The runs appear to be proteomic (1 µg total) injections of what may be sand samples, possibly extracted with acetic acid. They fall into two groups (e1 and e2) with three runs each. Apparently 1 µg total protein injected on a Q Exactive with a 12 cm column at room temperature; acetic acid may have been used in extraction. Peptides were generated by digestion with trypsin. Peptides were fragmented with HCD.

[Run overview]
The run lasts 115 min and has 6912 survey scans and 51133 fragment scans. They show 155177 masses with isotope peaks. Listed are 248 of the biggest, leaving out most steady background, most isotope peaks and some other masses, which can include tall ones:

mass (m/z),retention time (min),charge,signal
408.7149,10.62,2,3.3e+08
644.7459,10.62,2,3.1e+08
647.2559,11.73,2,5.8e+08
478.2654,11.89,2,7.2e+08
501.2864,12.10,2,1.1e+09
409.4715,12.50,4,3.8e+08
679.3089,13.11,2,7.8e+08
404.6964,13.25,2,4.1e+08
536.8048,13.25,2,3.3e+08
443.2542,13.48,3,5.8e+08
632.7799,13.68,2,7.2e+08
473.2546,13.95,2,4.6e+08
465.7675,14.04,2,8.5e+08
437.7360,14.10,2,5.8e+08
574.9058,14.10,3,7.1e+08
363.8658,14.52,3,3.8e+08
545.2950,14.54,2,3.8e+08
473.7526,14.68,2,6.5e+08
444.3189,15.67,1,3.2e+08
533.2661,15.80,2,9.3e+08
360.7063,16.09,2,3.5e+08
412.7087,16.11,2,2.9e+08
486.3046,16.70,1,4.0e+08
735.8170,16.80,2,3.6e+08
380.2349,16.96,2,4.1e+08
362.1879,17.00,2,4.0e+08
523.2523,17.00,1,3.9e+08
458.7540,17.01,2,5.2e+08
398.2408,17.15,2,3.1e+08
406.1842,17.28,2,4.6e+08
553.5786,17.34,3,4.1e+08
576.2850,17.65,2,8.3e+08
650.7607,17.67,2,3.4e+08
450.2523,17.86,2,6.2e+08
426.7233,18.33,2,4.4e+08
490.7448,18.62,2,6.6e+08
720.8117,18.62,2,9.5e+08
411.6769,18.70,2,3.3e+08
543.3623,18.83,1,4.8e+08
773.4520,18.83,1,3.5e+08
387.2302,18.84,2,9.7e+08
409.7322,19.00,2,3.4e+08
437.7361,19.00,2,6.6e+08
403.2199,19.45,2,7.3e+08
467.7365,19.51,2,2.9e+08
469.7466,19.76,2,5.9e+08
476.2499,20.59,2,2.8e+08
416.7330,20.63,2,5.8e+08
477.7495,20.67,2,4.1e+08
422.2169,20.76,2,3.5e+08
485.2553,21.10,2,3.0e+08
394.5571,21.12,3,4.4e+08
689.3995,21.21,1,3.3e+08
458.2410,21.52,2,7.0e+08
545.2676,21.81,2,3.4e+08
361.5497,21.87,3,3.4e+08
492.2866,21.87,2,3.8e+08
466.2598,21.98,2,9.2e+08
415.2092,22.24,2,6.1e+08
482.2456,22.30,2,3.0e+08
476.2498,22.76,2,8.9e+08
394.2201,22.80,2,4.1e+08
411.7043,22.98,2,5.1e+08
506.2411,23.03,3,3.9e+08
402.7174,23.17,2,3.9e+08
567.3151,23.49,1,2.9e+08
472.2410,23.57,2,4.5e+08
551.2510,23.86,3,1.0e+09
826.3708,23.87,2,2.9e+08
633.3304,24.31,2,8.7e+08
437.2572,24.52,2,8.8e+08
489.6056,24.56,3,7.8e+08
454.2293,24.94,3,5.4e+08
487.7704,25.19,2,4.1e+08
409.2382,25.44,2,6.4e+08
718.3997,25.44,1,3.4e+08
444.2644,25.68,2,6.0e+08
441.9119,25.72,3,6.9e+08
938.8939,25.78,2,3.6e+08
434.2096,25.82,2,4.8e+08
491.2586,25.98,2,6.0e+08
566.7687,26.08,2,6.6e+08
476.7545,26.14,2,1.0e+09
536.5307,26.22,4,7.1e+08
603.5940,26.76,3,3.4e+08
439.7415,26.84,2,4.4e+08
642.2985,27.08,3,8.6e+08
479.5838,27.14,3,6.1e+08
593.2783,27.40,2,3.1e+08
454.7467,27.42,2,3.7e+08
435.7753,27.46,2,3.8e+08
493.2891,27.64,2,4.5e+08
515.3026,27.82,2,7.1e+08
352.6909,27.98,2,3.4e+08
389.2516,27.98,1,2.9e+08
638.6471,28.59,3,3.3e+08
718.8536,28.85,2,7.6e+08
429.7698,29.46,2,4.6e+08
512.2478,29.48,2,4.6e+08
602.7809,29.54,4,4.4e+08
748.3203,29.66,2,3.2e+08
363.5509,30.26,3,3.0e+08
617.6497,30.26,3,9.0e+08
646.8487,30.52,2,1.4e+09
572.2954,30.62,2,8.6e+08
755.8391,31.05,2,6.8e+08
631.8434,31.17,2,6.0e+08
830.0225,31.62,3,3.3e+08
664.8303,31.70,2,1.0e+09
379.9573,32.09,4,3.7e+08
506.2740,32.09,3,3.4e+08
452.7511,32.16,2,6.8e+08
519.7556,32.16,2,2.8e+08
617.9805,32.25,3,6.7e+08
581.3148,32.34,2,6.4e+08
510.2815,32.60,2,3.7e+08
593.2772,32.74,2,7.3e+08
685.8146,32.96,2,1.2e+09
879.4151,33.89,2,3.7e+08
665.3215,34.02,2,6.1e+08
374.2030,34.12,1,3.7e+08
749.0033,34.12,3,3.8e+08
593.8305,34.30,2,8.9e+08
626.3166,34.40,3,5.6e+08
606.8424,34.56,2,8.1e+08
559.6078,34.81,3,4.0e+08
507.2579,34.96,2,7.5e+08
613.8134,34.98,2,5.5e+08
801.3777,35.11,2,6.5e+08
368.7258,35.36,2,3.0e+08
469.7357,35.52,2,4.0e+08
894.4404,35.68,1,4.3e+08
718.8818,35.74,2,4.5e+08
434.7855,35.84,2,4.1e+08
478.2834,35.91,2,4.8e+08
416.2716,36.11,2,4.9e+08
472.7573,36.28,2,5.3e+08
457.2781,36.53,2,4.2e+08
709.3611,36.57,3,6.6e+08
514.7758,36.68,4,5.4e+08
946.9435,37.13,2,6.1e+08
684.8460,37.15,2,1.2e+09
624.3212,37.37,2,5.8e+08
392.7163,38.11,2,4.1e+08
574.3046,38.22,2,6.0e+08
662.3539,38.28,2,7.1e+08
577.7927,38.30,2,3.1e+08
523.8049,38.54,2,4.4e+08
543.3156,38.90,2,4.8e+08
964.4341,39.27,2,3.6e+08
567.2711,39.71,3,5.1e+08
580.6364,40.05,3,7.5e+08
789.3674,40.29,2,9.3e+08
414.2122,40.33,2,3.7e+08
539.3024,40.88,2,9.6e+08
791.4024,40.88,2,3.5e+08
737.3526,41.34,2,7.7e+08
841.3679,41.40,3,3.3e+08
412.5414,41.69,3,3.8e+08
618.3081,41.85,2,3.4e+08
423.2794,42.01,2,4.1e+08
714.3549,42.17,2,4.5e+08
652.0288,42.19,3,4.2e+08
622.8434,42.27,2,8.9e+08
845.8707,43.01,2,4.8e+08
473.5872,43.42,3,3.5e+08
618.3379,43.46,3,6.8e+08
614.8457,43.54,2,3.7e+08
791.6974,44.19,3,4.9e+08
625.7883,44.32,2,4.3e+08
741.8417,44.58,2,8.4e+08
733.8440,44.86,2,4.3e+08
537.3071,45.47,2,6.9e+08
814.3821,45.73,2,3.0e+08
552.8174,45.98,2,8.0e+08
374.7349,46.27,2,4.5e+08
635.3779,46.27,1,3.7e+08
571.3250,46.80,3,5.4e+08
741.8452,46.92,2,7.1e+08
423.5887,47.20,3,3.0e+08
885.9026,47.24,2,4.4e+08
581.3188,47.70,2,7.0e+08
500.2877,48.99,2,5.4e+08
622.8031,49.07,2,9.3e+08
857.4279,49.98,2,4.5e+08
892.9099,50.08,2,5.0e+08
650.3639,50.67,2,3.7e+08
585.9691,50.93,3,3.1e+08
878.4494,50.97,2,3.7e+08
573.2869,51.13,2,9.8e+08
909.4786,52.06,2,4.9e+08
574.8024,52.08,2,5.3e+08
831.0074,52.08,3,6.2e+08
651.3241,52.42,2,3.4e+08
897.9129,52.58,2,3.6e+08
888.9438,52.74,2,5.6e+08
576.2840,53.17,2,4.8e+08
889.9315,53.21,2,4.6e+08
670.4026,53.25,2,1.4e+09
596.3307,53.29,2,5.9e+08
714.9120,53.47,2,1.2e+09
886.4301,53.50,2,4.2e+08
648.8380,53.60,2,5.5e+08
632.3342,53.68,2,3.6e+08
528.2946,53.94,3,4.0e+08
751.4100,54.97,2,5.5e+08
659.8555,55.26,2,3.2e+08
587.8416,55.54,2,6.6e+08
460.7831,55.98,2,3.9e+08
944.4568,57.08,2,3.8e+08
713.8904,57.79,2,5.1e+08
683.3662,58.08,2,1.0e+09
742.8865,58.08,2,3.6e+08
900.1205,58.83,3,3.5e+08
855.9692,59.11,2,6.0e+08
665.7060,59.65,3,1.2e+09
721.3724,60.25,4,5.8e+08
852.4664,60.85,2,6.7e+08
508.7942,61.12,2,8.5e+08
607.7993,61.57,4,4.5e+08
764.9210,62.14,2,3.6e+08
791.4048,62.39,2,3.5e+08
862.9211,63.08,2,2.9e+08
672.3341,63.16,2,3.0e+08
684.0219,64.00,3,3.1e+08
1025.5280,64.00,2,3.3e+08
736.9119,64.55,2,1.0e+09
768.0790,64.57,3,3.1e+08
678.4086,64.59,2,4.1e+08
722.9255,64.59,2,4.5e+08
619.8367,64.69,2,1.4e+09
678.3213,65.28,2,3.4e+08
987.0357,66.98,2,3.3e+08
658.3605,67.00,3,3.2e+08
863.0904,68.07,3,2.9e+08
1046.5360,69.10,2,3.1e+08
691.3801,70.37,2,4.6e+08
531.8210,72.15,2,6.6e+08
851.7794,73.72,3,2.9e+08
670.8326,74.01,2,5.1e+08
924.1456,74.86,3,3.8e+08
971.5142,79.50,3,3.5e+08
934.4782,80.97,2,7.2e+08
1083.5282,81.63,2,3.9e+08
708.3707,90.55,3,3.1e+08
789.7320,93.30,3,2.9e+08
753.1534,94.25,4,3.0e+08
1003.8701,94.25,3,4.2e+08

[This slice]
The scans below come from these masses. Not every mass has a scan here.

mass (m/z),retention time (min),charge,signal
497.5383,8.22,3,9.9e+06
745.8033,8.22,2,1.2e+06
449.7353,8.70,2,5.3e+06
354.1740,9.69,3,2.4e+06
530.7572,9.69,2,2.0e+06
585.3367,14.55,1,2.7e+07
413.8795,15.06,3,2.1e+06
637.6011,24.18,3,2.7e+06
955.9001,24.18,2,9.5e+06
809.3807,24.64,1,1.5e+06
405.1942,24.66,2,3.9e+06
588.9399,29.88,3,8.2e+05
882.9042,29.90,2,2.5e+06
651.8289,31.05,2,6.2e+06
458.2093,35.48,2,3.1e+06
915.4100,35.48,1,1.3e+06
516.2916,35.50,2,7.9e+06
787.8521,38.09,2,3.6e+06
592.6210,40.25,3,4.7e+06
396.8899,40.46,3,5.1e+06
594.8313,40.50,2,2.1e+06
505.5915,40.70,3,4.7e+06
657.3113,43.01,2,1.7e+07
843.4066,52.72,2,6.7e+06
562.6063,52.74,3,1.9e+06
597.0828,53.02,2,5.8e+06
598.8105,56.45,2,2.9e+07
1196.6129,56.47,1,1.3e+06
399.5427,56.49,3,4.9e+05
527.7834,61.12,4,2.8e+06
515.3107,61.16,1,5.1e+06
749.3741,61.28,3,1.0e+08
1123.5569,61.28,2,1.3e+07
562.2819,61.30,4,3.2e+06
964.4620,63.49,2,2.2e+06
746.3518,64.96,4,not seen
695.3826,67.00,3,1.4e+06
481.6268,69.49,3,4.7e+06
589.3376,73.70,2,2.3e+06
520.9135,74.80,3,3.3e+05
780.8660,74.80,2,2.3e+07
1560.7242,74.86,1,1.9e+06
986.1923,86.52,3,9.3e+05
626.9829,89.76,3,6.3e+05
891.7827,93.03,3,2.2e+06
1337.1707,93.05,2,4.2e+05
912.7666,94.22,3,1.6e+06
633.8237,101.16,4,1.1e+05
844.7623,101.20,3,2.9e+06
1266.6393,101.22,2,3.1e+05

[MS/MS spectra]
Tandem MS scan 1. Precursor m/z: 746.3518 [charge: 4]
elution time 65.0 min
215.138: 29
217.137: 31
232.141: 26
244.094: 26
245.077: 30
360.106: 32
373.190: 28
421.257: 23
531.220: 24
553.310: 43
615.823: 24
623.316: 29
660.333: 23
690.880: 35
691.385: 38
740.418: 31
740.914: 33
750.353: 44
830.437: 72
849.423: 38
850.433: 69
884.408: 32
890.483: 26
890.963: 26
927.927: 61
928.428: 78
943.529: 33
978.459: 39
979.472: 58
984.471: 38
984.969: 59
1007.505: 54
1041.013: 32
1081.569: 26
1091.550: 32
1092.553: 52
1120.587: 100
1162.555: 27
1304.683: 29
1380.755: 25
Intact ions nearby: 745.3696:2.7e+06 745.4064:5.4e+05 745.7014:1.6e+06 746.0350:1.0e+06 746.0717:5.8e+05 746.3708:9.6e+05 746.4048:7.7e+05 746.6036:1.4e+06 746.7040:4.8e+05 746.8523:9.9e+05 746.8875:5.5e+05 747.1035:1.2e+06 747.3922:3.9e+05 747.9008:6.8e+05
Fragment assignments: internal DED at 360.11, y3 at 421.26, y5 at 623.32, y16^2+ at 884.41, y17^2+ at 927.93, y17^2+ iso1 at 928.43, y18^2+ at 984.47, y18^2+ iso1 at 984.97, y19^2+ at 1041.01, y21^2+ at 1162.56
Proposed peptide: LSDEDVDQLLSGHNDSHGNVNISDFVR
Confidence in the match: probable, 90%

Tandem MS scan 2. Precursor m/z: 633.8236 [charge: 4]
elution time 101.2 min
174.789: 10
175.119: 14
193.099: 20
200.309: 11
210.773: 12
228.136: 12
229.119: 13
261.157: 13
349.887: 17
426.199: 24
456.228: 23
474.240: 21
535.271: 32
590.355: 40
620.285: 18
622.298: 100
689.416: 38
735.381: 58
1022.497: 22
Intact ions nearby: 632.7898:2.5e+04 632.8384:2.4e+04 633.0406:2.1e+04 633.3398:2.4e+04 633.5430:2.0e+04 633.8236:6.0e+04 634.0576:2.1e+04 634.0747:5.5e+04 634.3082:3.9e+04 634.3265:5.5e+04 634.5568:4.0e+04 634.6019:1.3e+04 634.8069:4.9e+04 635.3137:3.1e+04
Fragment assignments: y1 at 175.12, internal ID at 229.12, internal PVND at 426.20, b4-H2O at 456.23, b4 at 474.24, y4 at 535.27, y5 at 622.30, y6 at 735.38, y9 at 1022.50
Proposed peptide: QMITPVNDWVNVIDTALSSC[+57.0215]IR
Confidence in the match: probable, 90%

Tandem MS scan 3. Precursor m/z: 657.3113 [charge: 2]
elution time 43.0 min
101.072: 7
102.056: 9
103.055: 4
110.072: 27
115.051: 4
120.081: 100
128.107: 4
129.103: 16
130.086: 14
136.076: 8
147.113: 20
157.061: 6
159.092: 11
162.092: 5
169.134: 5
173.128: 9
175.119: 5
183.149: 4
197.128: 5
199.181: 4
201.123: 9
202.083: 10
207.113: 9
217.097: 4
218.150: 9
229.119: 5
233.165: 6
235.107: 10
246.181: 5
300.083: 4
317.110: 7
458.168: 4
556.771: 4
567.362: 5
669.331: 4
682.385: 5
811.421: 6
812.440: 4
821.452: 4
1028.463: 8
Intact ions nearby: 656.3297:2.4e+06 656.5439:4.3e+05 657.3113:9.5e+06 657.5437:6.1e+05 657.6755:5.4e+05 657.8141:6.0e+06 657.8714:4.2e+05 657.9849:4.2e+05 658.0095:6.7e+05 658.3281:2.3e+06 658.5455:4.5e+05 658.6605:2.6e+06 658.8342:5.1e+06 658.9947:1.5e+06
Fragment assignments: imm. E at 102.06, imm. H at 110.07, y1-H2O at 129.10, y1-NH3 at 130.09, y1 at 147.11, imm. W at 159.09, b2 at 202.08, y2 at 246.18, b3-NH3 at 300.08, b3 at 317.11, y9^2+ at 556.77, y5 at 567.36, y6 at 682.39
Proposed peptide: SNDWEDHLAVK
Confidence in the match: confident, 99%

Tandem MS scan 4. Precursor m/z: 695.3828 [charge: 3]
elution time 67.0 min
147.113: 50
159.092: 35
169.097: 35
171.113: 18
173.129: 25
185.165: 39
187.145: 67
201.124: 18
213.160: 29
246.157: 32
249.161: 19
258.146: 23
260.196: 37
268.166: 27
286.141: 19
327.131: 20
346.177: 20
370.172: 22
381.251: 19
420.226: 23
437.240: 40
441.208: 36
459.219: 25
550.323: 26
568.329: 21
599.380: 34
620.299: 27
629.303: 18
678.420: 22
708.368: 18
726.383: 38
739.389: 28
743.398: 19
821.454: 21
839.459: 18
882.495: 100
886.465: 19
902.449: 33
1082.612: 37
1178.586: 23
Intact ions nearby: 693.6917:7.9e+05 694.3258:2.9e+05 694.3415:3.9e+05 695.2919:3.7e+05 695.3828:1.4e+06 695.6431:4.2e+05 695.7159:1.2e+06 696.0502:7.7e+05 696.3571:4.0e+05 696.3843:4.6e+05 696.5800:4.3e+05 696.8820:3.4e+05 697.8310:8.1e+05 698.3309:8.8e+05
Fragment assignments: y1 at 147.11, internal SLG at 258.15, y2 at 260.20, internal PAV at 268.17, b4-H2O at 370.17, internal PAVL at 381.25, internal EPPL at 437.24, b5-H2O at 441.21, b5 at 459.22, internal PPLEL at 550.32, y5 at 599.38, y6-H2O at 678.42, b8-H2O at 708.37, b8 at 726.38, b9-H2O at 821.45, b9 at 839.46, y8 at 882.50, y10 at 1082.61
Proposed peptide: ASQTAPAVLYSLGEPPLELK
Confidence in the match: probable, 90%

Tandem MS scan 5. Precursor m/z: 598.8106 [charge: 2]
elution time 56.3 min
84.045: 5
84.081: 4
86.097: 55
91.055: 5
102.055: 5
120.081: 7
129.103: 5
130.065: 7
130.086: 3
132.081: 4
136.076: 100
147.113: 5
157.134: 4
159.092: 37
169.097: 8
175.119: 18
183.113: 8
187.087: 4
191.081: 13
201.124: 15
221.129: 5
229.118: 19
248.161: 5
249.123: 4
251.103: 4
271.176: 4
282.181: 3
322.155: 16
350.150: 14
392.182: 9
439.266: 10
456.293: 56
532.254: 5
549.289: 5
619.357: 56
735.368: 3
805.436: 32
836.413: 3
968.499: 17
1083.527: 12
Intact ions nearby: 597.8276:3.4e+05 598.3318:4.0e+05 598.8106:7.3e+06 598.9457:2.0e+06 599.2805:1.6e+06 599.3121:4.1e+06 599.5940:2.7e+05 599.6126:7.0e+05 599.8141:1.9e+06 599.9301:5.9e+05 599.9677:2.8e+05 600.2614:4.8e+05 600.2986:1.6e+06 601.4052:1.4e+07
Fragment assignments: imm. L/I at 86.10, imm. Y at 136.08, imm. W at 159.09, internal PA at 169.10, y1 at 175.12, a2 at 201.12, b2 at 229.12, y2-NH3 at 271.18, internal PAI at 282.18, internal YW-CO at 322.16, internal YW at 350.15, b3 at 392.18, y4-NH3 at 439.27, y4 at 456.29, y5 at 619.36, y6 at 805.44, y7 at 968.50, y8 at 1083.53
Proposed peptide: LDYWYPAIR
Confidence in the match: confident, 99%

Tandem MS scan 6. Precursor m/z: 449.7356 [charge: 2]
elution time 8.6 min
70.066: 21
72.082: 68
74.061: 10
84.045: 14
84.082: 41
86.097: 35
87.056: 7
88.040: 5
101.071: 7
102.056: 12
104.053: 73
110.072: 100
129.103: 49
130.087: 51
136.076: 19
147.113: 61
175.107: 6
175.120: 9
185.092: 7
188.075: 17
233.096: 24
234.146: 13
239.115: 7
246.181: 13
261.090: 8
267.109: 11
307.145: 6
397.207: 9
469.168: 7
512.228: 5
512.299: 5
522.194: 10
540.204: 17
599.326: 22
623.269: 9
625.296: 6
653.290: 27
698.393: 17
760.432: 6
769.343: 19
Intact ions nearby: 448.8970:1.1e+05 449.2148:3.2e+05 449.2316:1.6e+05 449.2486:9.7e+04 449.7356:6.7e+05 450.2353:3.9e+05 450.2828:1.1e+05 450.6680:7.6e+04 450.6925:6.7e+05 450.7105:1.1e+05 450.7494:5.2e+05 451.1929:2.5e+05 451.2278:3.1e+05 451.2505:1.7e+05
Fragment assignments: imm. V at 72.08, imm. E-H2O at 84.05, imm. K-NH3 at 84.08, imm. L/I at 86.10, imm. D at 88.04, imm. E at 102.06, imm. H at 110.07, y1-H2O at 129.10, y1-NH3 at 130.09, y1 at 147.11, a2 at 239.12, y2 at 246.18, b2 at 267.11, b4 at 469.17, b5-H2O at 522.19, b5 at 540.20, a6 at 625.30, b6 at 653.29
Proposed peptide: HEDSALVK
Confidence in the match: confident, 99%

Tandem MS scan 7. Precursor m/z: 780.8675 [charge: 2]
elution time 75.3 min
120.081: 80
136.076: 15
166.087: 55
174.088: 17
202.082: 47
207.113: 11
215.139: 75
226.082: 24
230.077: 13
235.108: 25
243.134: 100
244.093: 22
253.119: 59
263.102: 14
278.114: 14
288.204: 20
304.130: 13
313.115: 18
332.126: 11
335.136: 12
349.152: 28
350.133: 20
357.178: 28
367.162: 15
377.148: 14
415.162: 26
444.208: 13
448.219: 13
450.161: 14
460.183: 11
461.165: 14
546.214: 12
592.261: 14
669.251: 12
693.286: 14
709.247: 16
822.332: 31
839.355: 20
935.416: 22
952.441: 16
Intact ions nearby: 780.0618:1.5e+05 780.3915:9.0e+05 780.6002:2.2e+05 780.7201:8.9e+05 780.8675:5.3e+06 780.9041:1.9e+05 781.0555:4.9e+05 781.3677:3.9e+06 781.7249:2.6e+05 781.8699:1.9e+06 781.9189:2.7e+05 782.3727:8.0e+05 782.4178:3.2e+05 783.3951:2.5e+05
Fragment assignments: imm. F at 120.08, imm. Y at 136.08, y1 at 166.09, internal NS-CO at 174.09, internal NS at 202.08, a2 at 215.14, internal EN-H2O at 226.08, internal DN at 230.08, y2-H2O at 235.11, b2 at 243.13, internal EN at 244.09, y2 at 253.12, internal FD at 263.10, internal NY at 278.11, internal NYG at 335.14, y3-H2O at 349.15, y3-NH3 at 350.13, internal IEN at 357.18, y3 at 367.16, internal FDN at 377.15, internal IENS at 444.21, internal NYGI at 448.22, internal DNYG at 450.16, y5-NH3 at 592.26, b7-NH3 at 822.33, b7 at 839.36, b8-NH3 at 935.42, b8 at 952.44
Proposed peptide: IEFDNYGIIENSF
Confidence in the match: confident, 99%

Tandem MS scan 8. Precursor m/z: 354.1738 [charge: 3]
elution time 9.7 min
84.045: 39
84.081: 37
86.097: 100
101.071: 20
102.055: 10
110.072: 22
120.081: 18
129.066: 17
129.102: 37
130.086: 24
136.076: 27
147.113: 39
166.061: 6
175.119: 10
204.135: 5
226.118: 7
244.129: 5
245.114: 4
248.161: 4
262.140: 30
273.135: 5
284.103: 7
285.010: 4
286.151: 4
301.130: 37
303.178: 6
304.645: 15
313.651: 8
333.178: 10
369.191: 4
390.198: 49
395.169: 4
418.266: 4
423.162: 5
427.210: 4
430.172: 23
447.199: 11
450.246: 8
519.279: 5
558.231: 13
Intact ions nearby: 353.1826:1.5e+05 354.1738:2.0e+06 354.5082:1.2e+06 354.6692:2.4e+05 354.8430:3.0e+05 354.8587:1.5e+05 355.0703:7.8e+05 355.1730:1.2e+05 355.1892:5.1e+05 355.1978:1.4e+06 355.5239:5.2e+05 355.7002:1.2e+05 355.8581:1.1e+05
Fragment assignments: imm. E-H2O at 84.05, imm. K-NH3 at 84.08, imm. L/I at 86.10, imm. Q at 101.07, imm. E at 102.06, imm. H at 110.07, internal GA at 129.07, y1-H2O at 129.10, y1-NH3 at 130.09, imm. Y at 136.08, y1 at 147.11, y2-H2O at 244.13, y2-NH3 at 245.11, y2 at 262.14, a2 at 273.14, b2 at 301.13, y3 at 333.18, y4 at 390.20, internal HEQ at 395.17, b3 at 430.17, b4 at 558.23
Proposed peptide: YHEQLGADK
Confidence in the match: confident, 99%

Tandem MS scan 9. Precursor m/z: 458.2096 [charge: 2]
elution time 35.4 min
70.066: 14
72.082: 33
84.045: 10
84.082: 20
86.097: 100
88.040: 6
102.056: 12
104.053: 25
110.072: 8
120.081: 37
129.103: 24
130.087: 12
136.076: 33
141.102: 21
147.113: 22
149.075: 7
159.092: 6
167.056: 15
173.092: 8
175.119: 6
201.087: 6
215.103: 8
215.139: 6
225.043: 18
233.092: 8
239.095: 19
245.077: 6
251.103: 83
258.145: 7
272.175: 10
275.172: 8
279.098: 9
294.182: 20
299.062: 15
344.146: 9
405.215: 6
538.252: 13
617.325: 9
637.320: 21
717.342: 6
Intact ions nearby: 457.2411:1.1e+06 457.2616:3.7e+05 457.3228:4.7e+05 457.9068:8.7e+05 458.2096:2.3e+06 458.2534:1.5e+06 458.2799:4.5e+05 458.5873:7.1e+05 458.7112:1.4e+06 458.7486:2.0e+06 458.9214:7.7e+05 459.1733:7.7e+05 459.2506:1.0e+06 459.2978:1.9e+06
Fragment assignments: imm. V at 72.08, imm. E-H2O at 84.05, imm. K-NH3 at 84.08, a1 at 88.04, imm. E at 102.06, imm. F at 120.08, y1-H2O at 129.10, y1-NH3 at 130.09, imm. Y at 136.08, y1 at 147.11, internal VD at 215.10, internal DE at 245.08, a2 at 251.10, b2 at 279.10, y2 at 294.18, internal VDE at 344.15, y3-H2O at 405.22, y4 at 538.25, y5 at 637.32
Proposed peptide: DYVDEFK
Confidence in the match: probable, 95%

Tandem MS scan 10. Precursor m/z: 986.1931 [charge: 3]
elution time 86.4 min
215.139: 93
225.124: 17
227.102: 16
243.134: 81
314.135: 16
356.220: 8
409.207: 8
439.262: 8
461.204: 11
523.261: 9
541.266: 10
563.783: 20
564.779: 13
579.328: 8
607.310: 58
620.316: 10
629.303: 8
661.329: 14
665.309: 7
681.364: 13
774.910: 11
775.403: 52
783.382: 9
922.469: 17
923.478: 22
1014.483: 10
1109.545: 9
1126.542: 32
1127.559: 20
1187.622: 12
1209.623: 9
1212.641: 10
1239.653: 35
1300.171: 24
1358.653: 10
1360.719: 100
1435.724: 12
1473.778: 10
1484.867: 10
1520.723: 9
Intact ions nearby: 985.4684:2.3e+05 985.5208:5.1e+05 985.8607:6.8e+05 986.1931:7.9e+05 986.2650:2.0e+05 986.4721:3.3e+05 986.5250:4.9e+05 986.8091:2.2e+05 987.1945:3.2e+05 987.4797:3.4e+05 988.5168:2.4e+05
Fragment assignments: a2 at 215.14, b2-H2O at 225.12, internal PE at 227.10, b2 at 243.13, internal PES at 314.14, b3 at 356.22, y3 at 409.21, internal PTFD at 461.20, y5 at 607.31, y6-NH3 at 661.33, y7 at 775.40, y8 at 922.47, y8 iso1 at 923.48, b11-H2O at 1212.64, y23^2+ at 1300.17, y12 at 1360.72, y13 at 1473.78
Proposed peptide: EILPESSFLLTNHIPVLEFPAPTFDK at M+2
Confidence in the match: probable, 85%

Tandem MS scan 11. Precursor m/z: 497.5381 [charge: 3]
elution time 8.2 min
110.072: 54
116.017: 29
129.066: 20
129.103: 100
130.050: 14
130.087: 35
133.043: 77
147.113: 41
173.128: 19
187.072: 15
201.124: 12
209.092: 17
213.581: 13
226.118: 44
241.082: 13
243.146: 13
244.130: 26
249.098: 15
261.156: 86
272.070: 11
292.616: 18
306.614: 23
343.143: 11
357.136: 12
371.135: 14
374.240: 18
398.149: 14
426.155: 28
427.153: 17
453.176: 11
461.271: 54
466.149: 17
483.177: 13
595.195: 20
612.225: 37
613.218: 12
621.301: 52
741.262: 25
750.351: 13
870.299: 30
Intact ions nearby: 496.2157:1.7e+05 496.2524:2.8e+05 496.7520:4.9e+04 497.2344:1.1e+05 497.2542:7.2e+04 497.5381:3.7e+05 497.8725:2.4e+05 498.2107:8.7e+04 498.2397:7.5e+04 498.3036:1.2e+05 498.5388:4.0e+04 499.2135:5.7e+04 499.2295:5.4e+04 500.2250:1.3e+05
Fragment assignments: imm. H at 110.07, y1-H2O at 129.10, y1-NH3 at 130.09, a1 at 133.04, y1 at 147.11, internal SI-CO at 173.13, internal GE at 187.07, internal SI at 201.12, b3^2+ at 213.58, y2-H2O at 243.15, y2-NH3 at 244.13, y2 at 261.16, b2-NH3 at 272.07, b5^2+ at 306.61, b6^2+ at 371.14, y3 at 374.24, b3 at 426.16, internal HGEE at 453.18, y4 at 461.27, b4-NH3 at 466.15, b4 at 483.18, b5-NH3 at 595.20, b5 at 612.23, y5 at 621.30, b6 at 741.26, y6 at 750.35, b7 at 870.30
Proposed peptide: C[+57.0215]QHGEEEC[+57.0215]SINK
Confidence in the match: confident, 99%

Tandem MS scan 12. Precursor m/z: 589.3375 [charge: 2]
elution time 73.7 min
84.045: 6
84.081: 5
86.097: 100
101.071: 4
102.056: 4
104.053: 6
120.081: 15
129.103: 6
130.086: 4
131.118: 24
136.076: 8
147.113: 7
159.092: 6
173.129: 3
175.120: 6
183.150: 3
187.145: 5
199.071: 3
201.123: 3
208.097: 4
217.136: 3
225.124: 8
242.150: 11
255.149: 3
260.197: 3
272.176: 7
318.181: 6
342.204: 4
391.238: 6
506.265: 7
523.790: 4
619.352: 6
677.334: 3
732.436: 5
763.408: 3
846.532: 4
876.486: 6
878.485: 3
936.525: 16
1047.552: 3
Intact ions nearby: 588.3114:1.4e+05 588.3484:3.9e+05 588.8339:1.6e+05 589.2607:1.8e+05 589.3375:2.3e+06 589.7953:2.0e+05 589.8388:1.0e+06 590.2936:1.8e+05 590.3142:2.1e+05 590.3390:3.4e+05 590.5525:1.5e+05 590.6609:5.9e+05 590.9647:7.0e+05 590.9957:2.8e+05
Fragment assignments: imm. Q-NH3 at 84.05, imm. K-NH3 at 84.08, imm. L/I at 86.10, imm. Q at 101.07, imm. M at 104.05, imm. F at 120.08, y1-H2O at 129.10, y1-NH3 at 130.09, y1 at 147.11, b2-NH3 at 225.12, b2 at 242.15, y2 at 260.20, internal GFL at 318.18, internal LLD at 342.20, y3 at 391.24, y4 at 506.27, y9-H2O^2+ at 523.79, y5 at 619.35, y6 at 732.44, y8 at 936.53, y9-NH3 at 1047.55
Proposed peptide: LQGFLLDMLK
Confidence in the match: confident, 99%

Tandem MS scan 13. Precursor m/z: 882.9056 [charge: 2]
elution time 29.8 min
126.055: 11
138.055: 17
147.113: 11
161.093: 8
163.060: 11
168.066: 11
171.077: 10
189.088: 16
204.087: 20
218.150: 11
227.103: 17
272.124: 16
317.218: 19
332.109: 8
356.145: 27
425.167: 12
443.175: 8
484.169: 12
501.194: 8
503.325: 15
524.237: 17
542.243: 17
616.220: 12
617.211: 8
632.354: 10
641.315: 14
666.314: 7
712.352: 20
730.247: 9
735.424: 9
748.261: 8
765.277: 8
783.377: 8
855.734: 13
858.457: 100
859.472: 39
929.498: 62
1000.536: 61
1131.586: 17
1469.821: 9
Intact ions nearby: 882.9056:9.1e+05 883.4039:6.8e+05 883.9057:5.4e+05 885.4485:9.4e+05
Fragment assignments: y1 at 147.11, a2 at 161.09, b2-H2O at 171.08, b2 at 189.09, y2 at 218.15, internal PE at 227.10, b3-H2O at 272.12, y3 at 317.22, internal TDD at 332.11, internal PEE at 356.15, y5 at 503.33, internal PEESV at 542.24, b6-H2O at 616.22, b6-NH3 at 617.21, y6 at 632.35, internal PEESVV at 641.32, b7 at 765.28, y8 at 858.46, y9 at 929.50, y10 at 1000.54, y11 at 1131.59
Proposed peptide: STTDDNMAAPEESVVAK
Confidence in the match: confident, 99%

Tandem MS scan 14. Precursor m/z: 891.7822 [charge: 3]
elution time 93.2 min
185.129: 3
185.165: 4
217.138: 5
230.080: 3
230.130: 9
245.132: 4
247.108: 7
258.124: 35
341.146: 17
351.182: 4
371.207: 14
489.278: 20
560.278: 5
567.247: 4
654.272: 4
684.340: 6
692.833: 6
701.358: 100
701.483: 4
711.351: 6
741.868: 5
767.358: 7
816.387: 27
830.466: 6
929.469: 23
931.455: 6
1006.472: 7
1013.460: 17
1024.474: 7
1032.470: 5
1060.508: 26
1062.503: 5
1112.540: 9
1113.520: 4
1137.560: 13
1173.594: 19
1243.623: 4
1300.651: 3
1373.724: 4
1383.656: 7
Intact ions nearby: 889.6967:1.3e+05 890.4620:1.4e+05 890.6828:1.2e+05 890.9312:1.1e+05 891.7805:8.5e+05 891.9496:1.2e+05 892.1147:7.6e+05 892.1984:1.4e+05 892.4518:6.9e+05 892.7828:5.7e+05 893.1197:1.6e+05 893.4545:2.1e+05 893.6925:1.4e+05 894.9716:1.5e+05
Fragment assignments: internal AL at 185.13, internal LM-CO at 217.14, a2 at 230.13, internal LM at 245.13, b2 at 258.12, internal PGAD at 341.15, y6^2+ at 351.18, b3 at 371.21, y4 at 489.28, y6 at 701.36, b7 at 711.35, y7 at 816.39, y8 at 929.47, b10-H2O at 1006.47, b10 at 1024.47, y9 at 1060.51, b11 at 1137.56, y10 at 1173.59, y12 at 1373.72, b13-H2O at 1383.66
Proposed peptide: WALPGADPESIYTVLMIDPDNLSR
Confidence in the match: confident, 99%

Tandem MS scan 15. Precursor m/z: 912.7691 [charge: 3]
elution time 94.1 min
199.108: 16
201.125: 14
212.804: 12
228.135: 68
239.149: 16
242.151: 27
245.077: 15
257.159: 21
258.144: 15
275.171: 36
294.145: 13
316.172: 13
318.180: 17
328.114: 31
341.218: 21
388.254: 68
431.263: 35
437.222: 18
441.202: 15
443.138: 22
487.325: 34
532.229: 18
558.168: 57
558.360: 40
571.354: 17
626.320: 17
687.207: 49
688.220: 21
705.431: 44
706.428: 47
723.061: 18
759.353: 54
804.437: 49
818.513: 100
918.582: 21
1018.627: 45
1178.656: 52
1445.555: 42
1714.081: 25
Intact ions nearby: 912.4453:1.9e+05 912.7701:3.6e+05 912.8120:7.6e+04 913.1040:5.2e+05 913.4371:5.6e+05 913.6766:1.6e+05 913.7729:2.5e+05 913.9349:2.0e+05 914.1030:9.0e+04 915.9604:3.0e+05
Fragment assignments: internal TV at 201.13, b2 at 228.14, internal QL at 242.15, internal DE at 245.08, y2-H2O at 257.16, y2-NH3 at 258.14, y2 at 275.17, internal FAV at 318.18, internal DPD at 328.11, b3 at 341.22, y3 at 388.25, internal VIFA at 431.26, internal DPDD at 443.14, y4 at 487.33, internal PDDDD at 558.17, y5 at 558.36, b6-H2O at 626.32, internal PDDDDE at 687.21, y6 at 705.43, b7 at 759.35, y7 at 818.51, y9 at 1018.63, y10 at 1178.66, b13 at 1445.56
Proposed peptide: VQLTDSDPDDDDELC[+57.0215]TVIFAVLQK
Confidence in the match: confident, 99%

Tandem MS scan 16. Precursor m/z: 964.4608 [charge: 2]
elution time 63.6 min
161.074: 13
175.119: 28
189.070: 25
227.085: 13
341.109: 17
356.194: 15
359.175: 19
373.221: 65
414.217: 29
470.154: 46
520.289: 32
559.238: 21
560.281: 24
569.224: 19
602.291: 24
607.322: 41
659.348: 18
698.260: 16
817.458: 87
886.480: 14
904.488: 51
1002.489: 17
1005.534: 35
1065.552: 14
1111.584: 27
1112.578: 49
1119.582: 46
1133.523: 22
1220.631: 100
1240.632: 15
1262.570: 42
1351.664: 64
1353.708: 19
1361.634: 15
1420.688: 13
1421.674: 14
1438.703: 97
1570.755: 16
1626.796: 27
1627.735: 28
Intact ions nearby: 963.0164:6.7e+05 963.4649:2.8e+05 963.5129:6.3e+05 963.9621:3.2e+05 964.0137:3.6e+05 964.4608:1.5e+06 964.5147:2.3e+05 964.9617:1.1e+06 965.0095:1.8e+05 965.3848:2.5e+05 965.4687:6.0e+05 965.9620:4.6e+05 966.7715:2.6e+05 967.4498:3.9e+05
Fragment assignments: a2 at 161.07, y1 at 175.12, b2 at 189.07, y3-NH3 at 356.19, b4 at 359.18, y3 at 373.22, y4 at 520.29, b6-H2O at 559.24, y5 at 607.32, y7 at 817.46, y8-H2O at 886.48, y8 at 904.49, y9 at 1005.53, y10 at 1119.58, y11 at 1220.63, y12 at 1351.66, y13-H2O at 1420.69, y13-NH3 at 1421.67, y13 at 1438.70
Proposed peptide: GMLGMSMTNTSPISFPTR
Confidence in the match: confident, 99%

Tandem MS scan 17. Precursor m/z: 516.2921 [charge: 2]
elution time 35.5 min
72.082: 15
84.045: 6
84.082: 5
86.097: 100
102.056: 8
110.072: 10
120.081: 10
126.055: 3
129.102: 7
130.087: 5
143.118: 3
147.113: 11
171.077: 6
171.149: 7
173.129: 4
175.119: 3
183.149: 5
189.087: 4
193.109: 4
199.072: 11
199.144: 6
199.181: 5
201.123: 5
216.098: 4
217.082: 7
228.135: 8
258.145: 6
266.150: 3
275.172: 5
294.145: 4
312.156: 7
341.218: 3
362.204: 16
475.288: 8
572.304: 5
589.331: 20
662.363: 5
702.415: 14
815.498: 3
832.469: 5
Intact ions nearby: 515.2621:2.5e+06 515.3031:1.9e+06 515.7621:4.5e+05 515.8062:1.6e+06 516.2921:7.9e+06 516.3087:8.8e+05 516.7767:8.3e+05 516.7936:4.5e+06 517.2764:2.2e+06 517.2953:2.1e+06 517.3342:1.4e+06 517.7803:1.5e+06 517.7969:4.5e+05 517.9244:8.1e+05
Fragment assignments: imm. E-H2O at 84.05, imm. K-NH3 at 84.08, imm. L/I at 86.10, a1 at 102.06, y1-H2O at 129.10, y1-NH3 at 130.09, y1 at 147.11, internal SL-CO at 173.13, a2 at 189.09, b2-H2O at 199.07, internal SL at 201.12, internal SQ at 216.10, b2 at 217.08, internal LN at 228.14, y2-NH3 at 258.15, y2 at 275.17, b3-H2O at 312.16, internal LLN at 341.22, y3 at 362.20, y4 at 475.29, y5-NH3 at 572.30, y5 at 589.33, y6 at 702.42, y7 at 815.50
Proposed peptide: ESLLNLSQK
Confidence in the match: confident, 99%

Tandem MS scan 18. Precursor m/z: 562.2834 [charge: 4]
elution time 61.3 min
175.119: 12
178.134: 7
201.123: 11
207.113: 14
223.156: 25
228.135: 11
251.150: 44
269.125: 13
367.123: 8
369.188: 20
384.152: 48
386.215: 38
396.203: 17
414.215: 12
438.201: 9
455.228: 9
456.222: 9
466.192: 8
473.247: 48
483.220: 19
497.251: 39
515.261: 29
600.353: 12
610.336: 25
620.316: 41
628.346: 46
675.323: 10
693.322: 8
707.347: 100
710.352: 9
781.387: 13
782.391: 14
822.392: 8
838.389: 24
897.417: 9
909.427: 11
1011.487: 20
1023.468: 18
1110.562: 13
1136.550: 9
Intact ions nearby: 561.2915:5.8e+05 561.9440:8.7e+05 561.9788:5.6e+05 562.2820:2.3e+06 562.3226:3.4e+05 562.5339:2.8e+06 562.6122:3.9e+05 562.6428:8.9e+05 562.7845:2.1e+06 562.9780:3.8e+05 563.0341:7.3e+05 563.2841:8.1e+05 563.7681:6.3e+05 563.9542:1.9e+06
Fragment assignments: y1 at 175.12, a2 at 223.16, internal IN at 228.14, b2 at 251.15, internal PGN at 269.13, y3-NH3 at 369.19, internal PGND at 384.15, y3 at 386.22, b3-H2O at 396.20, b3 at 414.22, y4-NH3 at 456.22, y4 at 473.25, internal PGNDV at 483.22, b4-H2O at 497.25, b4 at 515.26, a5 at 600.35, b5-H2O at 610.34, y5 at 620.32, b5 at 628.35, y6 at 707.35, y7 at 838.39, y8 at 909.43, b9 at 1011.49, y9 at 1023.47, b10 at 1110.56, y10 at 1136.55
Proposed peptide: HLYTLPGNDVINAMSFSPNR
Confidence in the match: confident, 99%

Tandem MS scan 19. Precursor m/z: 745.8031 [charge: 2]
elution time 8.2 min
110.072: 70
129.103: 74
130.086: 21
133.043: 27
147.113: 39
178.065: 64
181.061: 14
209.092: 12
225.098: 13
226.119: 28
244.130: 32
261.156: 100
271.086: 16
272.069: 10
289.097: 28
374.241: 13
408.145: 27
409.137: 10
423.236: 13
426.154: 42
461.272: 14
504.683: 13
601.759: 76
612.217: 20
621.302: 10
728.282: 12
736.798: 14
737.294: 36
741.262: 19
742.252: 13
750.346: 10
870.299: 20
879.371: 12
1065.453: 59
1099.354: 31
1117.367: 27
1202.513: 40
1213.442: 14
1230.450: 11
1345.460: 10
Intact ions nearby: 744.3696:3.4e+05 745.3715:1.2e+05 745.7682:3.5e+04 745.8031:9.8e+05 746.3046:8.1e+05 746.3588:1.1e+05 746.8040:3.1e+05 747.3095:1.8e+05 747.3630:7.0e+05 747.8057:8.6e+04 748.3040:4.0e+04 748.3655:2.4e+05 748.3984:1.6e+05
The same neutral mass as scan 11, at another charge and at about the same time. The peaks in common include that scan's b6, b7, y1, y2, y3, y4, y5 and y6.
Fragment assignments: imm. H at 110.07, y1-H2O at 129.10, y1-NH3 at 130.09, a1 at 133.04, y1 at 147.11, y2-NH3 at 244.13, y2 at 261.16, b2-H2O at 271.09, b2-NH3 at 272.07, b2 at 289.10, y3 at 374.24, b3-H2O at 408.15, b3 at 426.15, y4 at 461.27, y10^2+ at 601.76, b5 at 612.22, y5 at 621.30, parent-H2O^2+ at 736.80, parent-NH3^2+ at 737.29, b6 at 741.26, y6 at 750.35, b7 at 870.30, y9 at 1065.45, b9-H2O at 1099.35, b9 at 1117.37, y10 at 1202.51, b10 at 1230.45
Proposed peptide: C[+57.0215]QHGEEEC[+57.0215]SINK
Confidence in the match: confident, 99%

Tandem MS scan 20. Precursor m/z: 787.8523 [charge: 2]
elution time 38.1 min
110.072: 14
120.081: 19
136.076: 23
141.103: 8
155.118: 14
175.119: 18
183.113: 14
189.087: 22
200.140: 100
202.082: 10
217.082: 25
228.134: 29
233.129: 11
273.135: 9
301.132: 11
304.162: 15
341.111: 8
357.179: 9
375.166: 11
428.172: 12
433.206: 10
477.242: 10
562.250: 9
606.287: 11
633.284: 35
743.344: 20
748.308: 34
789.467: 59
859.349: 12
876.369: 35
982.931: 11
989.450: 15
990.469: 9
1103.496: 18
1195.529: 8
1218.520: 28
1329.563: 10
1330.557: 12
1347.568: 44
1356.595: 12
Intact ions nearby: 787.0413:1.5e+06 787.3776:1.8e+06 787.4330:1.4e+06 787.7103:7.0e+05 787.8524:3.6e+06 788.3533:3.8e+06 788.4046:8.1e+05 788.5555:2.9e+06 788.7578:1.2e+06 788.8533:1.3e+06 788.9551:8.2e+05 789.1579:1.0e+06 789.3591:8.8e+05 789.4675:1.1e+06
Fragment assignments: y1 at 175.12, a2 at 200.14, b2 at 228.13, y2 at 304.16, b3 at 357.18, y3 at 433.21, y4 at 562.25, y5 at 633.28, y6 at 748.31, y7-NH3 at 859.35, y7 at 876.37, y8 at 989.45, y9 at 1103.50, y10 at 1218.52, y11-H2O at 1329.56, y11-H2O iso1 at 1330.56, y11 at 1347.57
Proposed peptide: NIEDNLQDAEEER
Confidence in the match: confident, 99%

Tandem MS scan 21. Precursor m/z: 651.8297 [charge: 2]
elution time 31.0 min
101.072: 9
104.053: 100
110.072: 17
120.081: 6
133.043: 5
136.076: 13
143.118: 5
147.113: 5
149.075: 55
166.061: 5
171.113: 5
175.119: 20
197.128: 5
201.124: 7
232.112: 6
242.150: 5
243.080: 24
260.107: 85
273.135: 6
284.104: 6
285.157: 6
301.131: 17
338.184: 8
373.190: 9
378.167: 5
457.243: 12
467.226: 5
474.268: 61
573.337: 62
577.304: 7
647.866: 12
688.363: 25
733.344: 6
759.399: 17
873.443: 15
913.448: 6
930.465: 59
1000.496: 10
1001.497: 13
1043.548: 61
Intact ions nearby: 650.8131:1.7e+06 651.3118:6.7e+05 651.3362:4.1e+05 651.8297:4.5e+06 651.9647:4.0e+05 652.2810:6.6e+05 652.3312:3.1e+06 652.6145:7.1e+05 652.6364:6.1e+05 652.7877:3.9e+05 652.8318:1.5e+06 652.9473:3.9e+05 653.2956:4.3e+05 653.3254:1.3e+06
Fragment assignments: imm. Q at 101.07, imm. M at 104.05, internal LG-CO at 143.12, internal LG at 171.11, y1 at 175.12, internal VP at 197.13, a2 at 232.11, internal QL at 242.15, b2-NH3 at 243.08, b2 at 260.11, internal LGN at 285.16, b3 at 373.19, y4-NH3 at 457.24, y4 at 474.27, y5 at 573.34, y11-H2O^2+ at 577.30, y6 at 688.36, y7 at 759.40, y8 at 873.44, y9 at 930.47, y10 at 1043.55
Proposed peptide: MQLGNADVPTTR
Confidence in the match: confident, 99%

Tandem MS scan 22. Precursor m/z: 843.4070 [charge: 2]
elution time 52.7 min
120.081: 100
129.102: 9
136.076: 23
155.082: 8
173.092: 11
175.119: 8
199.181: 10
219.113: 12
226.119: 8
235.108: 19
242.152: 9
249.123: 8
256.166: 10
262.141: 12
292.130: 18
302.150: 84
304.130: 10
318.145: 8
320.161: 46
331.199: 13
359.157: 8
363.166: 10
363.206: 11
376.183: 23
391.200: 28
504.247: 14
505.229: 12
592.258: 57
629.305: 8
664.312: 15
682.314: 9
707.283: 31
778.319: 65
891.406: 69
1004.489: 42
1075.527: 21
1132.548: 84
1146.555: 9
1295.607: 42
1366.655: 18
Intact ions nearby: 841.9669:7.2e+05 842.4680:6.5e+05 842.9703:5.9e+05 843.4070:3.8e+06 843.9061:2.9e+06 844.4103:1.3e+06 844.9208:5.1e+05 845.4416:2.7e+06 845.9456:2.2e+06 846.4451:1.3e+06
Fragment assignments: imm. F at 120.08, y1-H2O at 129.10, imm. Y at 136.08, b2-H2O at 155.08, b2 at 173.09, internal FA at 219.11, internal AY at 235.11, internal GAI at 242.15, internal TF at 249.12, y2 at 262.14, internal AYG at 292.13, b3-H2O at 302.15, b3 at 320.16, y3-NH3 at 359.16, internal AYGA at 363.17, a4 at 363.21, y3 at 376.18, b4 at 391.20, y4 at 505.23, y5 at 592.26, b7-H2O at 664.31, b7 at 682.31, y6 at 707.28, y7 at 778.32, y8 at 891.41, y9 at 1004.49, y10 at 1075.53, y11 at 1132.55, y12 at 1295.61, y13 at 1366.66
Proposed peptide: ATFAYGAILADSENDK
Confidence in the match: confident, 99%

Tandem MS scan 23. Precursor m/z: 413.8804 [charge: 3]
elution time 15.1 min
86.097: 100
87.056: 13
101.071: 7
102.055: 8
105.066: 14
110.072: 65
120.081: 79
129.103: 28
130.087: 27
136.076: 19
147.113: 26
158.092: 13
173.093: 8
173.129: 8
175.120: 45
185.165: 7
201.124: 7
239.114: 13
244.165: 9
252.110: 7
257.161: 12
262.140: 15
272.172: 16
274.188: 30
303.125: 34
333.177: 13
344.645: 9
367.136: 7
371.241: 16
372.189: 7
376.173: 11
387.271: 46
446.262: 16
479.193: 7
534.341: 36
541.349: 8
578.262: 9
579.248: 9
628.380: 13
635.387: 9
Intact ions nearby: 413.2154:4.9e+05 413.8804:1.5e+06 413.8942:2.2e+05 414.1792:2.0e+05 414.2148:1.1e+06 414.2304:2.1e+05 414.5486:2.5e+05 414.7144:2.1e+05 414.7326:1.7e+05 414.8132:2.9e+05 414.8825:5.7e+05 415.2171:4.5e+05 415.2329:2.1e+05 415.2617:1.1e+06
Fragment assignments: imm. L/I at 86.10, imm. N at 87.06, imm. H at 110.07, imm. F at 120.08, y1-NH3 at 158.09, y1 at 175.12, b2 at 239.11, internal HN at 252.11, y2-NH3 at 257.16, y2 at 274.19, b5^2+ at 303.13, b6-H2O^2+ at 344.65, internal HND at 367.14, b3 at 376.17, y3 at 387.27, y4 at 534.34, y5 at 635.39
Proposed peptide: THHNDTFLVR
Confidence in the match: confident, 99%

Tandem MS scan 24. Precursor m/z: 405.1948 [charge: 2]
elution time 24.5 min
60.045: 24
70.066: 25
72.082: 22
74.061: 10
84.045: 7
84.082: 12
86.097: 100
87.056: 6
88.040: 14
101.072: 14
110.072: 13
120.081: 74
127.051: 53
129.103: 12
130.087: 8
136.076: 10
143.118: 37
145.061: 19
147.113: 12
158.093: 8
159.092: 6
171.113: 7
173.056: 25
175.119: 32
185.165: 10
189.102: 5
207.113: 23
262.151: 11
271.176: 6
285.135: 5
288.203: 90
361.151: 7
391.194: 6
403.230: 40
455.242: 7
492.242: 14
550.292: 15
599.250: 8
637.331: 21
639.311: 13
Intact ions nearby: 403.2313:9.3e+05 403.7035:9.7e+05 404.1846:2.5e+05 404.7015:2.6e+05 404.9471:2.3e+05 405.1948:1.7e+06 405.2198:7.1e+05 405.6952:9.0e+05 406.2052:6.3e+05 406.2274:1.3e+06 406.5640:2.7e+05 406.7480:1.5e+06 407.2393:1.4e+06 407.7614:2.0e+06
Fragment assignments: imm. S at 60.05, imm. L/I at 86.10, imm. D at 88.04, imm. F at 120.08, a2 at 145.06, y1-NH3 at 158.09, b2 at 173.06, y1 at 175.12, y2-NH3 at 271.18, y2 at 288.20, y3 at 403.23, y5 at 637.33
Proposed peptide: GDSFDIR
Confidence in the match: confident, 98%

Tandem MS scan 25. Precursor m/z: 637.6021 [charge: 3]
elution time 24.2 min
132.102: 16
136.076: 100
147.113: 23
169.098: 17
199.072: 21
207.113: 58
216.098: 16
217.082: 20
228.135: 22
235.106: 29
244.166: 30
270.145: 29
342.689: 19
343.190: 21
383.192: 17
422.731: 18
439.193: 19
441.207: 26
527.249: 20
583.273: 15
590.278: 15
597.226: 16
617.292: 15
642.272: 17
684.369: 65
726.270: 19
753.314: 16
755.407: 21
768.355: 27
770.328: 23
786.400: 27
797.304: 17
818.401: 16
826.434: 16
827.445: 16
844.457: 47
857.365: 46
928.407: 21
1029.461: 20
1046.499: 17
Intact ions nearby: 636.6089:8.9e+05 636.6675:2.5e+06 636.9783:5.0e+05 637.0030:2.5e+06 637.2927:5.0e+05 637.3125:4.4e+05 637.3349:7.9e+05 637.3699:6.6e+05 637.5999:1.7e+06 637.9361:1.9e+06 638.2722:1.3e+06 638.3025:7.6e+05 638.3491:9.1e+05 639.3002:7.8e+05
Fragment assignments: y1 at 132.10, imm. Y at 136.08, a2 at 207.11, internal AGS at 216.10, b2 at 235.11, y4 at 527.25, y5 at 642.27, b8 at 753.31, y6 at 770.33, y7 at 857.37, y8 at 928.41, y9 at 1029.46
Proposed peptide: YAGSASESETASQDHEEL
Confidence in the match: confident, 99%

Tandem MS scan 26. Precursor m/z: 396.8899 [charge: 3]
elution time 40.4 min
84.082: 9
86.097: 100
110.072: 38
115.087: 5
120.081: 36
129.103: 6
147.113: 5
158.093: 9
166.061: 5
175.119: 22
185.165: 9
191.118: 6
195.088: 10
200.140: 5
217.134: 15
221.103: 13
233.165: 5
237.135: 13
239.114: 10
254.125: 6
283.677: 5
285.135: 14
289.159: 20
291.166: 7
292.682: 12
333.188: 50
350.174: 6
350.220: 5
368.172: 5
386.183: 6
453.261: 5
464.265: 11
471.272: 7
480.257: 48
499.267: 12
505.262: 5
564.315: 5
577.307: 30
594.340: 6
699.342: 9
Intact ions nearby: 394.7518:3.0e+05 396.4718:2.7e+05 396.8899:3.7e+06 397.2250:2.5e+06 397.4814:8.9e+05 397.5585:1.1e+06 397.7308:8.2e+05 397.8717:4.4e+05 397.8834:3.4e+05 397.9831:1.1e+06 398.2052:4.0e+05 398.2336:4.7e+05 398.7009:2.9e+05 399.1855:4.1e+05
Fragment assignments: imm. L/I at 86.10, imm. H at 110.07, imm. F at 120.08, y1-NH3 at 158.09, y1 at 175.12, internal HT-H2O at 221.10, a2 at 233.17, internal HT at 239.11, internal FH at 285.14, y5^2+ at 289.16, y3 at 333.19, internal FHT-H2O at 368.17, internal FHT at 386.18, a4 at 471.27, y4 at 480.26, b4 at 499.27, y5 at 577.31, b5-H2O at 594.34
Proposed peptide: LFHTIPFGTR
Confidence in the match: confident, 99%

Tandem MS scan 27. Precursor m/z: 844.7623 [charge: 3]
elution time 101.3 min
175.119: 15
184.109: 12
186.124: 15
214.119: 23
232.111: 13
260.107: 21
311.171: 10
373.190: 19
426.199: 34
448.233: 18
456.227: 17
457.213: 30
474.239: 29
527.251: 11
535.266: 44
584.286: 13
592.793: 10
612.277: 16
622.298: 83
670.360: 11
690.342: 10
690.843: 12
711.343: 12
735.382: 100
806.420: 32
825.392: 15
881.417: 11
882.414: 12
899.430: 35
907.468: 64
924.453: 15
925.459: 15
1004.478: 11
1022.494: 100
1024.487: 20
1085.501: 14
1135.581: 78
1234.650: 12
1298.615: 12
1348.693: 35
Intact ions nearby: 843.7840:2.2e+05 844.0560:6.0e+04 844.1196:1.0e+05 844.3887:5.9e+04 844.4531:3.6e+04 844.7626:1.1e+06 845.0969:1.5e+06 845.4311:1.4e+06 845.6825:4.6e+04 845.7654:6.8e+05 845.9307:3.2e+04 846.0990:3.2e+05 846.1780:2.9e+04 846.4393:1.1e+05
Same neutral mass as scan 2, in a different charge state and at about the same time. The peaks in common include scan 2's b4, y1, y4, y5, y6 and y9.
Fragment assignments: y1 at 175.12, internal VN-CO at 186.12, internal VN at 214.12, a2 at 232.11, b2 at 260.11, internal PVN at 311.17, b3 at 373.19, internal PVND at 426.20, y3 at 448.23, b4-H2O at 456.23, b4-NH3 at 457.21, b4 at 474.24, y4 at 535.27, internal PVNDW at 612.28, y5 at 622.30, b6 at 670.36, internal PVNDWV at 711.34, y6 at 735.38, y7 at 806.42, b8-H2O at 881.42, b8-H2O iso1 at 882.41, b8 at 899.43, y8 at 907.47, y9-H2O at 1004.48, y9 at 1022.49, b9 at 1085.50, y10 at 1135.58, y11 at 1234.65, b11 at 1298.62, y12 at 1348.69
Proposed peptide: QMITPVNDWVNVIDTALSSC[+57.0215]IR
Confidence in the match: confident, 99%

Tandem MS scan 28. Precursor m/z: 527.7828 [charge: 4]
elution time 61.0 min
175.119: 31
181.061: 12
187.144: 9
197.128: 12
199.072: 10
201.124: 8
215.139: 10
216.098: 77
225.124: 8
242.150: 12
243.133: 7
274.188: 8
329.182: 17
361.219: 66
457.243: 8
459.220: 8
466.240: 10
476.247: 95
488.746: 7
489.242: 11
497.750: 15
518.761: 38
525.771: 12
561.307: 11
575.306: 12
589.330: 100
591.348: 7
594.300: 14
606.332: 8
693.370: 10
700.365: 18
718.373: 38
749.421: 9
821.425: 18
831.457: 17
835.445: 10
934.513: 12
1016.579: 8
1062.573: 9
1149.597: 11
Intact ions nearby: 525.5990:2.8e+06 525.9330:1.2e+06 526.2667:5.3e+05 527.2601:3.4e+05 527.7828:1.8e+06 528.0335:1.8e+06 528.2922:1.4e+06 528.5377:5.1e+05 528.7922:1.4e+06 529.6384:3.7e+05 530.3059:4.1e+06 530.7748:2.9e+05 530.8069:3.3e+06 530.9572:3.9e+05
Fragment assignments: y1 at 175.12, b2-NH3 at 199.07, internal LE-CO at 215.14, b2 at 216.10, internal LE-H2O at 225.12, internal QL at 242.15, internal LE at 243.13, y2 at 274.19, b3 at 329.18, y3 at 361.22, b4 at 457.24, y4-NH3 at 459.22, internal SQLH at 466.24, y4 at 476.25, b9^2+ at 525.77, b10^2+ at 575.31, y5 at 589.33, y6-H2O at 700.37, y6 at 718.37, y7 at 831.46, b10 at 1149.60
Proposed peptide: SQLQSQLHQVQLELDSVR
Confidence in the match: confident, 99%

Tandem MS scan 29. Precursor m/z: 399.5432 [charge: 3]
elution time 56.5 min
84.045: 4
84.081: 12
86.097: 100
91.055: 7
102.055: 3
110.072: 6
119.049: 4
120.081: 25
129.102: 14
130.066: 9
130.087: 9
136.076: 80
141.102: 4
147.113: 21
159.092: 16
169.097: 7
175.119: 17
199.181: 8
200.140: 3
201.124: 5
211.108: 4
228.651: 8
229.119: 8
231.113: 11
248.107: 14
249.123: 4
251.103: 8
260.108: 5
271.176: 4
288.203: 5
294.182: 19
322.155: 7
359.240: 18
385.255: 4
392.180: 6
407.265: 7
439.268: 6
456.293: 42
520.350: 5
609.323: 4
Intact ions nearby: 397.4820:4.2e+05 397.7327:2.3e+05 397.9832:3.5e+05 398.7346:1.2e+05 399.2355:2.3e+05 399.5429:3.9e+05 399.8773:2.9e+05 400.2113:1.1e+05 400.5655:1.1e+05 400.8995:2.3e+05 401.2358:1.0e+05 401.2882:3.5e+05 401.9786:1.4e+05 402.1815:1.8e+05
Same neutral mass as scan 5, in a different charge state and at about the same time. The peaks in common include that scan's b2, b3, y1 and y4.
Fragment assignments: imm. L/I at 86.10, imm. Y at 136.08, internal PA-CO at 141.10, imm. W at 159.09, internal PA at 169.10, y1 at 175.12, a2 at 201.12, b2-H2O at 211.11, y4^2+ at 228.65, b2 at 229.12, y2-NH3 at 271.18, y2 at 288.20, y3 at 359.24, b3 at 392.18, y4-NH3 at 439.27, y4 at 456.29
Proposed peptide: LDYWYPAIR
Confidence in the match: confident, 99%

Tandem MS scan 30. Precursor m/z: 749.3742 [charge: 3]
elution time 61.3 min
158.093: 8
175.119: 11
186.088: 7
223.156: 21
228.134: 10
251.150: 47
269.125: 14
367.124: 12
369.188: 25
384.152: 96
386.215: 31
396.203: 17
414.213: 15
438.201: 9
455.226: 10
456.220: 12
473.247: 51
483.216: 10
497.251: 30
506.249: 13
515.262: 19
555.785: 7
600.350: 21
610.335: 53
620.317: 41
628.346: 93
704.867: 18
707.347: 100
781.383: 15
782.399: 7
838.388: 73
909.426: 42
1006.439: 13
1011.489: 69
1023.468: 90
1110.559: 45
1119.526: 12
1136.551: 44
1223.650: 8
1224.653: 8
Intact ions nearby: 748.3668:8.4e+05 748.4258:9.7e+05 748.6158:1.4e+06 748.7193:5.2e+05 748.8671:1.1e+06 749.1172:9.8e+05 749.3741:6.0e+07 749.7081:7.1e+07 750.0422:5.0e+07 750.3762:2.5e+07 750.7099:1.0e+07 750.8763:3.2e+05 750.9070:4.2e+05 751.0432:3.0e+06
Same neutral mass as scan 18, in a different charge state and at about the same time. Recurring here: that scan's y3, y4, y5, y6, y7, y8, y9 and y10.
Fragment assignments: y1-NH3 at 158.09, y1 at 175.12, internal NA at 186.09, a2 at 223.16, internal IN at 228.13, b2 at 251.15, internal PGN at 269.13, y3-NH3 at 369.19, internal PGND at 384.15, y3 at 386.22, b3-H2O at 396.20, b3 at 414.21, y4-NH3 at 456.22, y4 at 473.25, b4-H2O at 497.25, b9^2+ at 506.25, b4 at 515.26, b10^2+ at 555.79, a5 at 600.35, b5-H2O at 610.34, y5 at 620.32, b5 at 628.35, b13^2+ at 704.87, y6 at 707.35, y7 at 838.39, y8 at 909.43, y9-NH3 at 1006.44, b9 at 1011.49, y9 at 1023.47, b10 at 1110.56, y10-NH3 at 1119.53, y10 at 1136.55, b11 at 1223.65, b11 iso1 at 1224.65
Proposed peptide: HLYTLPGNDVINAMSFSPNR
Confidence in the match: confident, 99%

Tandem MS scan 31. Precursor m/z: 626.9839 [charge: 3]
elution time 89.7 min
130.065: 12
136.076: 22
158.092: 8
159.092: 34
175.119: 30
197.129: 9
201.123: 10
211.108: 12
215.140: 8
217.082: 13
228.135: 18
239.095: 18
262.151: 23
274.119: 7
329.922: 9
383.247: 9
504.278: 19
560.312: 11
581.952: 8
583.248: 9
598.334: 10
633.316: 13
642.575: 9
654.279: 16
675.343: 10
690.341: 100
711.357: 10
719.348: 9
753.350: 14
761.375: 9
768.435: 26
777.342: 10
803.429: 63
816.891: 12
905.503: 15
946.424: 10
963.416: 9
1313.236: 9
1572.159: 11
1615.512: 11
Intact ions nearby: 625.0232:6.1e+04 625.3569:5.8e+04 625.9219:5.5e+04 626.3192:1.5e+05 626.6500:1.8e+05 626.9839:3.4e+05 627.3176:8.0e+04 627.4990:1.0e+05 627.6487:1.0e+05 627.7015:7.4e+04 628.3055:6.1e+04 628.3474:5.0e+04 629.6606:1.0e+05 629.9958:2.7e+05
Fragment assignments: y1-NH3 at 158.09, imm. W at 159.09, y1 at 175.12, b2-NH3 at 211.11, internal SE at 217.08, b2 at 228.14, y2 at 262.15, y4 at 504.28, y5 at 633.32, y6 at 690.34, b7 at 777.34, y7 at 803.43, b8 at 963.42
Proposed peptide: LNSEAFDWLLGEIESR
Confidence in the match: confident, 99%

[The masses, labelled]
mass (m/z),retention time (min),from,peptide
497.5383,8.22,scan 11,C[+57.0215]QHGEEEC[+57.0215]SINK
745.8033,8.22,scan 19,C[+57.0215]QHGEEEC[+57.0215]SINK
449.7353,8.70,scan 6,HEDSALVK
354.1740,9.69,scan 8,YHEQLGADK
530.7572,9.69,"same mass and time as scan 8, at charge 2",YHEQLGADK
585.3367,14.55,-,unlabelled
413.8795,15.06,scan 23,THHNDTFLVR
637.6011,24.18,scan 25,YAGSASESETASQDHEEL
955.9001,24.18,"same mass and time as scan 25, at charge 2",YAGSASESETASQDHEEL
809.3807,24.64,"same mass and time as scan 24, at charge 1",GDSFDIR
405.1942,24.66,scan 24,GDSFDIR
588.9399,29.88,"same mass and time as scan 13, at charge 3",STTDDNMAAPEESVVAK
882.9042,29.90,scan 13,STTDDNMAAPEESVVAK
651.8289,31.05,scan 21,MQLGNADVPTTR
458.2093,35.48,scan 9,DYVDEFK
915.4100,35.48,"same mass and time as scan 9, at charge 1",DYVDEFK
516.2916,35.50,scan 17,ESLLNLSQK
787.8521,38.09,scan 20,NIEDNLQDAEEER
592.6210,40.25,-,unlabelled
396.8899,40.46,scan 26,LFHTIPFGTR
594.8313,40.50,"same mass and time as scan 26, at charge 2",LFHTIPFGTR
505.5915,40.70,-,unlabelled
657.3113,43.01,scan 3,SNDWEDHLAVK
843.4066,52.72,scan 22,ATFAYGAILADSENDK
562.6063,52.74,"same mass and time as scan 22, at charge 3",ATFAYGAILADSENDK
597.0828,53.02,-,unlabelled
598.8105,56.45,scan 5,LDYWYPAIR
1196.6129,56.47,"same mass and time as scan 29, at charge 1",LDYWYPAIR
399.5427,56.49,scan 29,LDYWYPAIR
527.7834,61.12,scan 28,SQLQSQLHQVQLELDSVR
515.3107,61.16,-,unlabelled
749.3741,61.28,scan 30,HLYTLPGNDVINAMSFSPNR
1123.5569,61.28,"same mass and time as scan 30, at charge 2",HLYTLPGNDVINAMSFSPNR
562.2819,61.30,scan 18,HLYTLPGNDVINAMSFSPNR
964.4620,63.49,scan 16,GMLGMSMTNTSPISFPTR
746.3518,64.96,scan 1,LSDEDVDQLLSGHNDSHGNVNISDFVR
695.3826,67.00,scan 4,ASQTAPAVLYSLGEPPLELK
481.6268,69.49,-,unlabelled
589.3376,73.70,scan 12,LQGFLLDMLK
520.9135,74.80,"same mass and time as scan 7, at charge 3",IEFDNYGIIENSF
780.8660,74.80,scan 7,IEFDNYGIIENSF
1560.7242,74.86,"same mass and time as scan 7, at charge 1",IEFDNYGIIENSF
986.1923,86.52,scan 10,EILPESSFLLTNHIPVLEFPAPTFDK at M+2
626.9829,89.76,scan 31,LNSEAFDWLLGEIESR
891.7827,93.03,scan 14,WALPGADPESIYTVLMIDPDNLSR
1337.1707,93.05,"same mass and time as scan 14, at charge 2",WALPGADPESIYTVLMIDPDNLSR
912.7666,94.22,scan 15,VQLTDSDPDDDDELC[+57.0215]TVIFAVLQK
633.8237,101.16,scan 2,QMITPVNDWVNVIDTALSSC[+57.0215]IR
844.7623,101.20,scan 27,QMITPVNDWVNVIDTALSSC[+57.0215]IR
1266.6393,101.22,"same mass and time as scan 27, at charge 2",QMITPVNDWVNVIDTALSSC[+57.0215]IR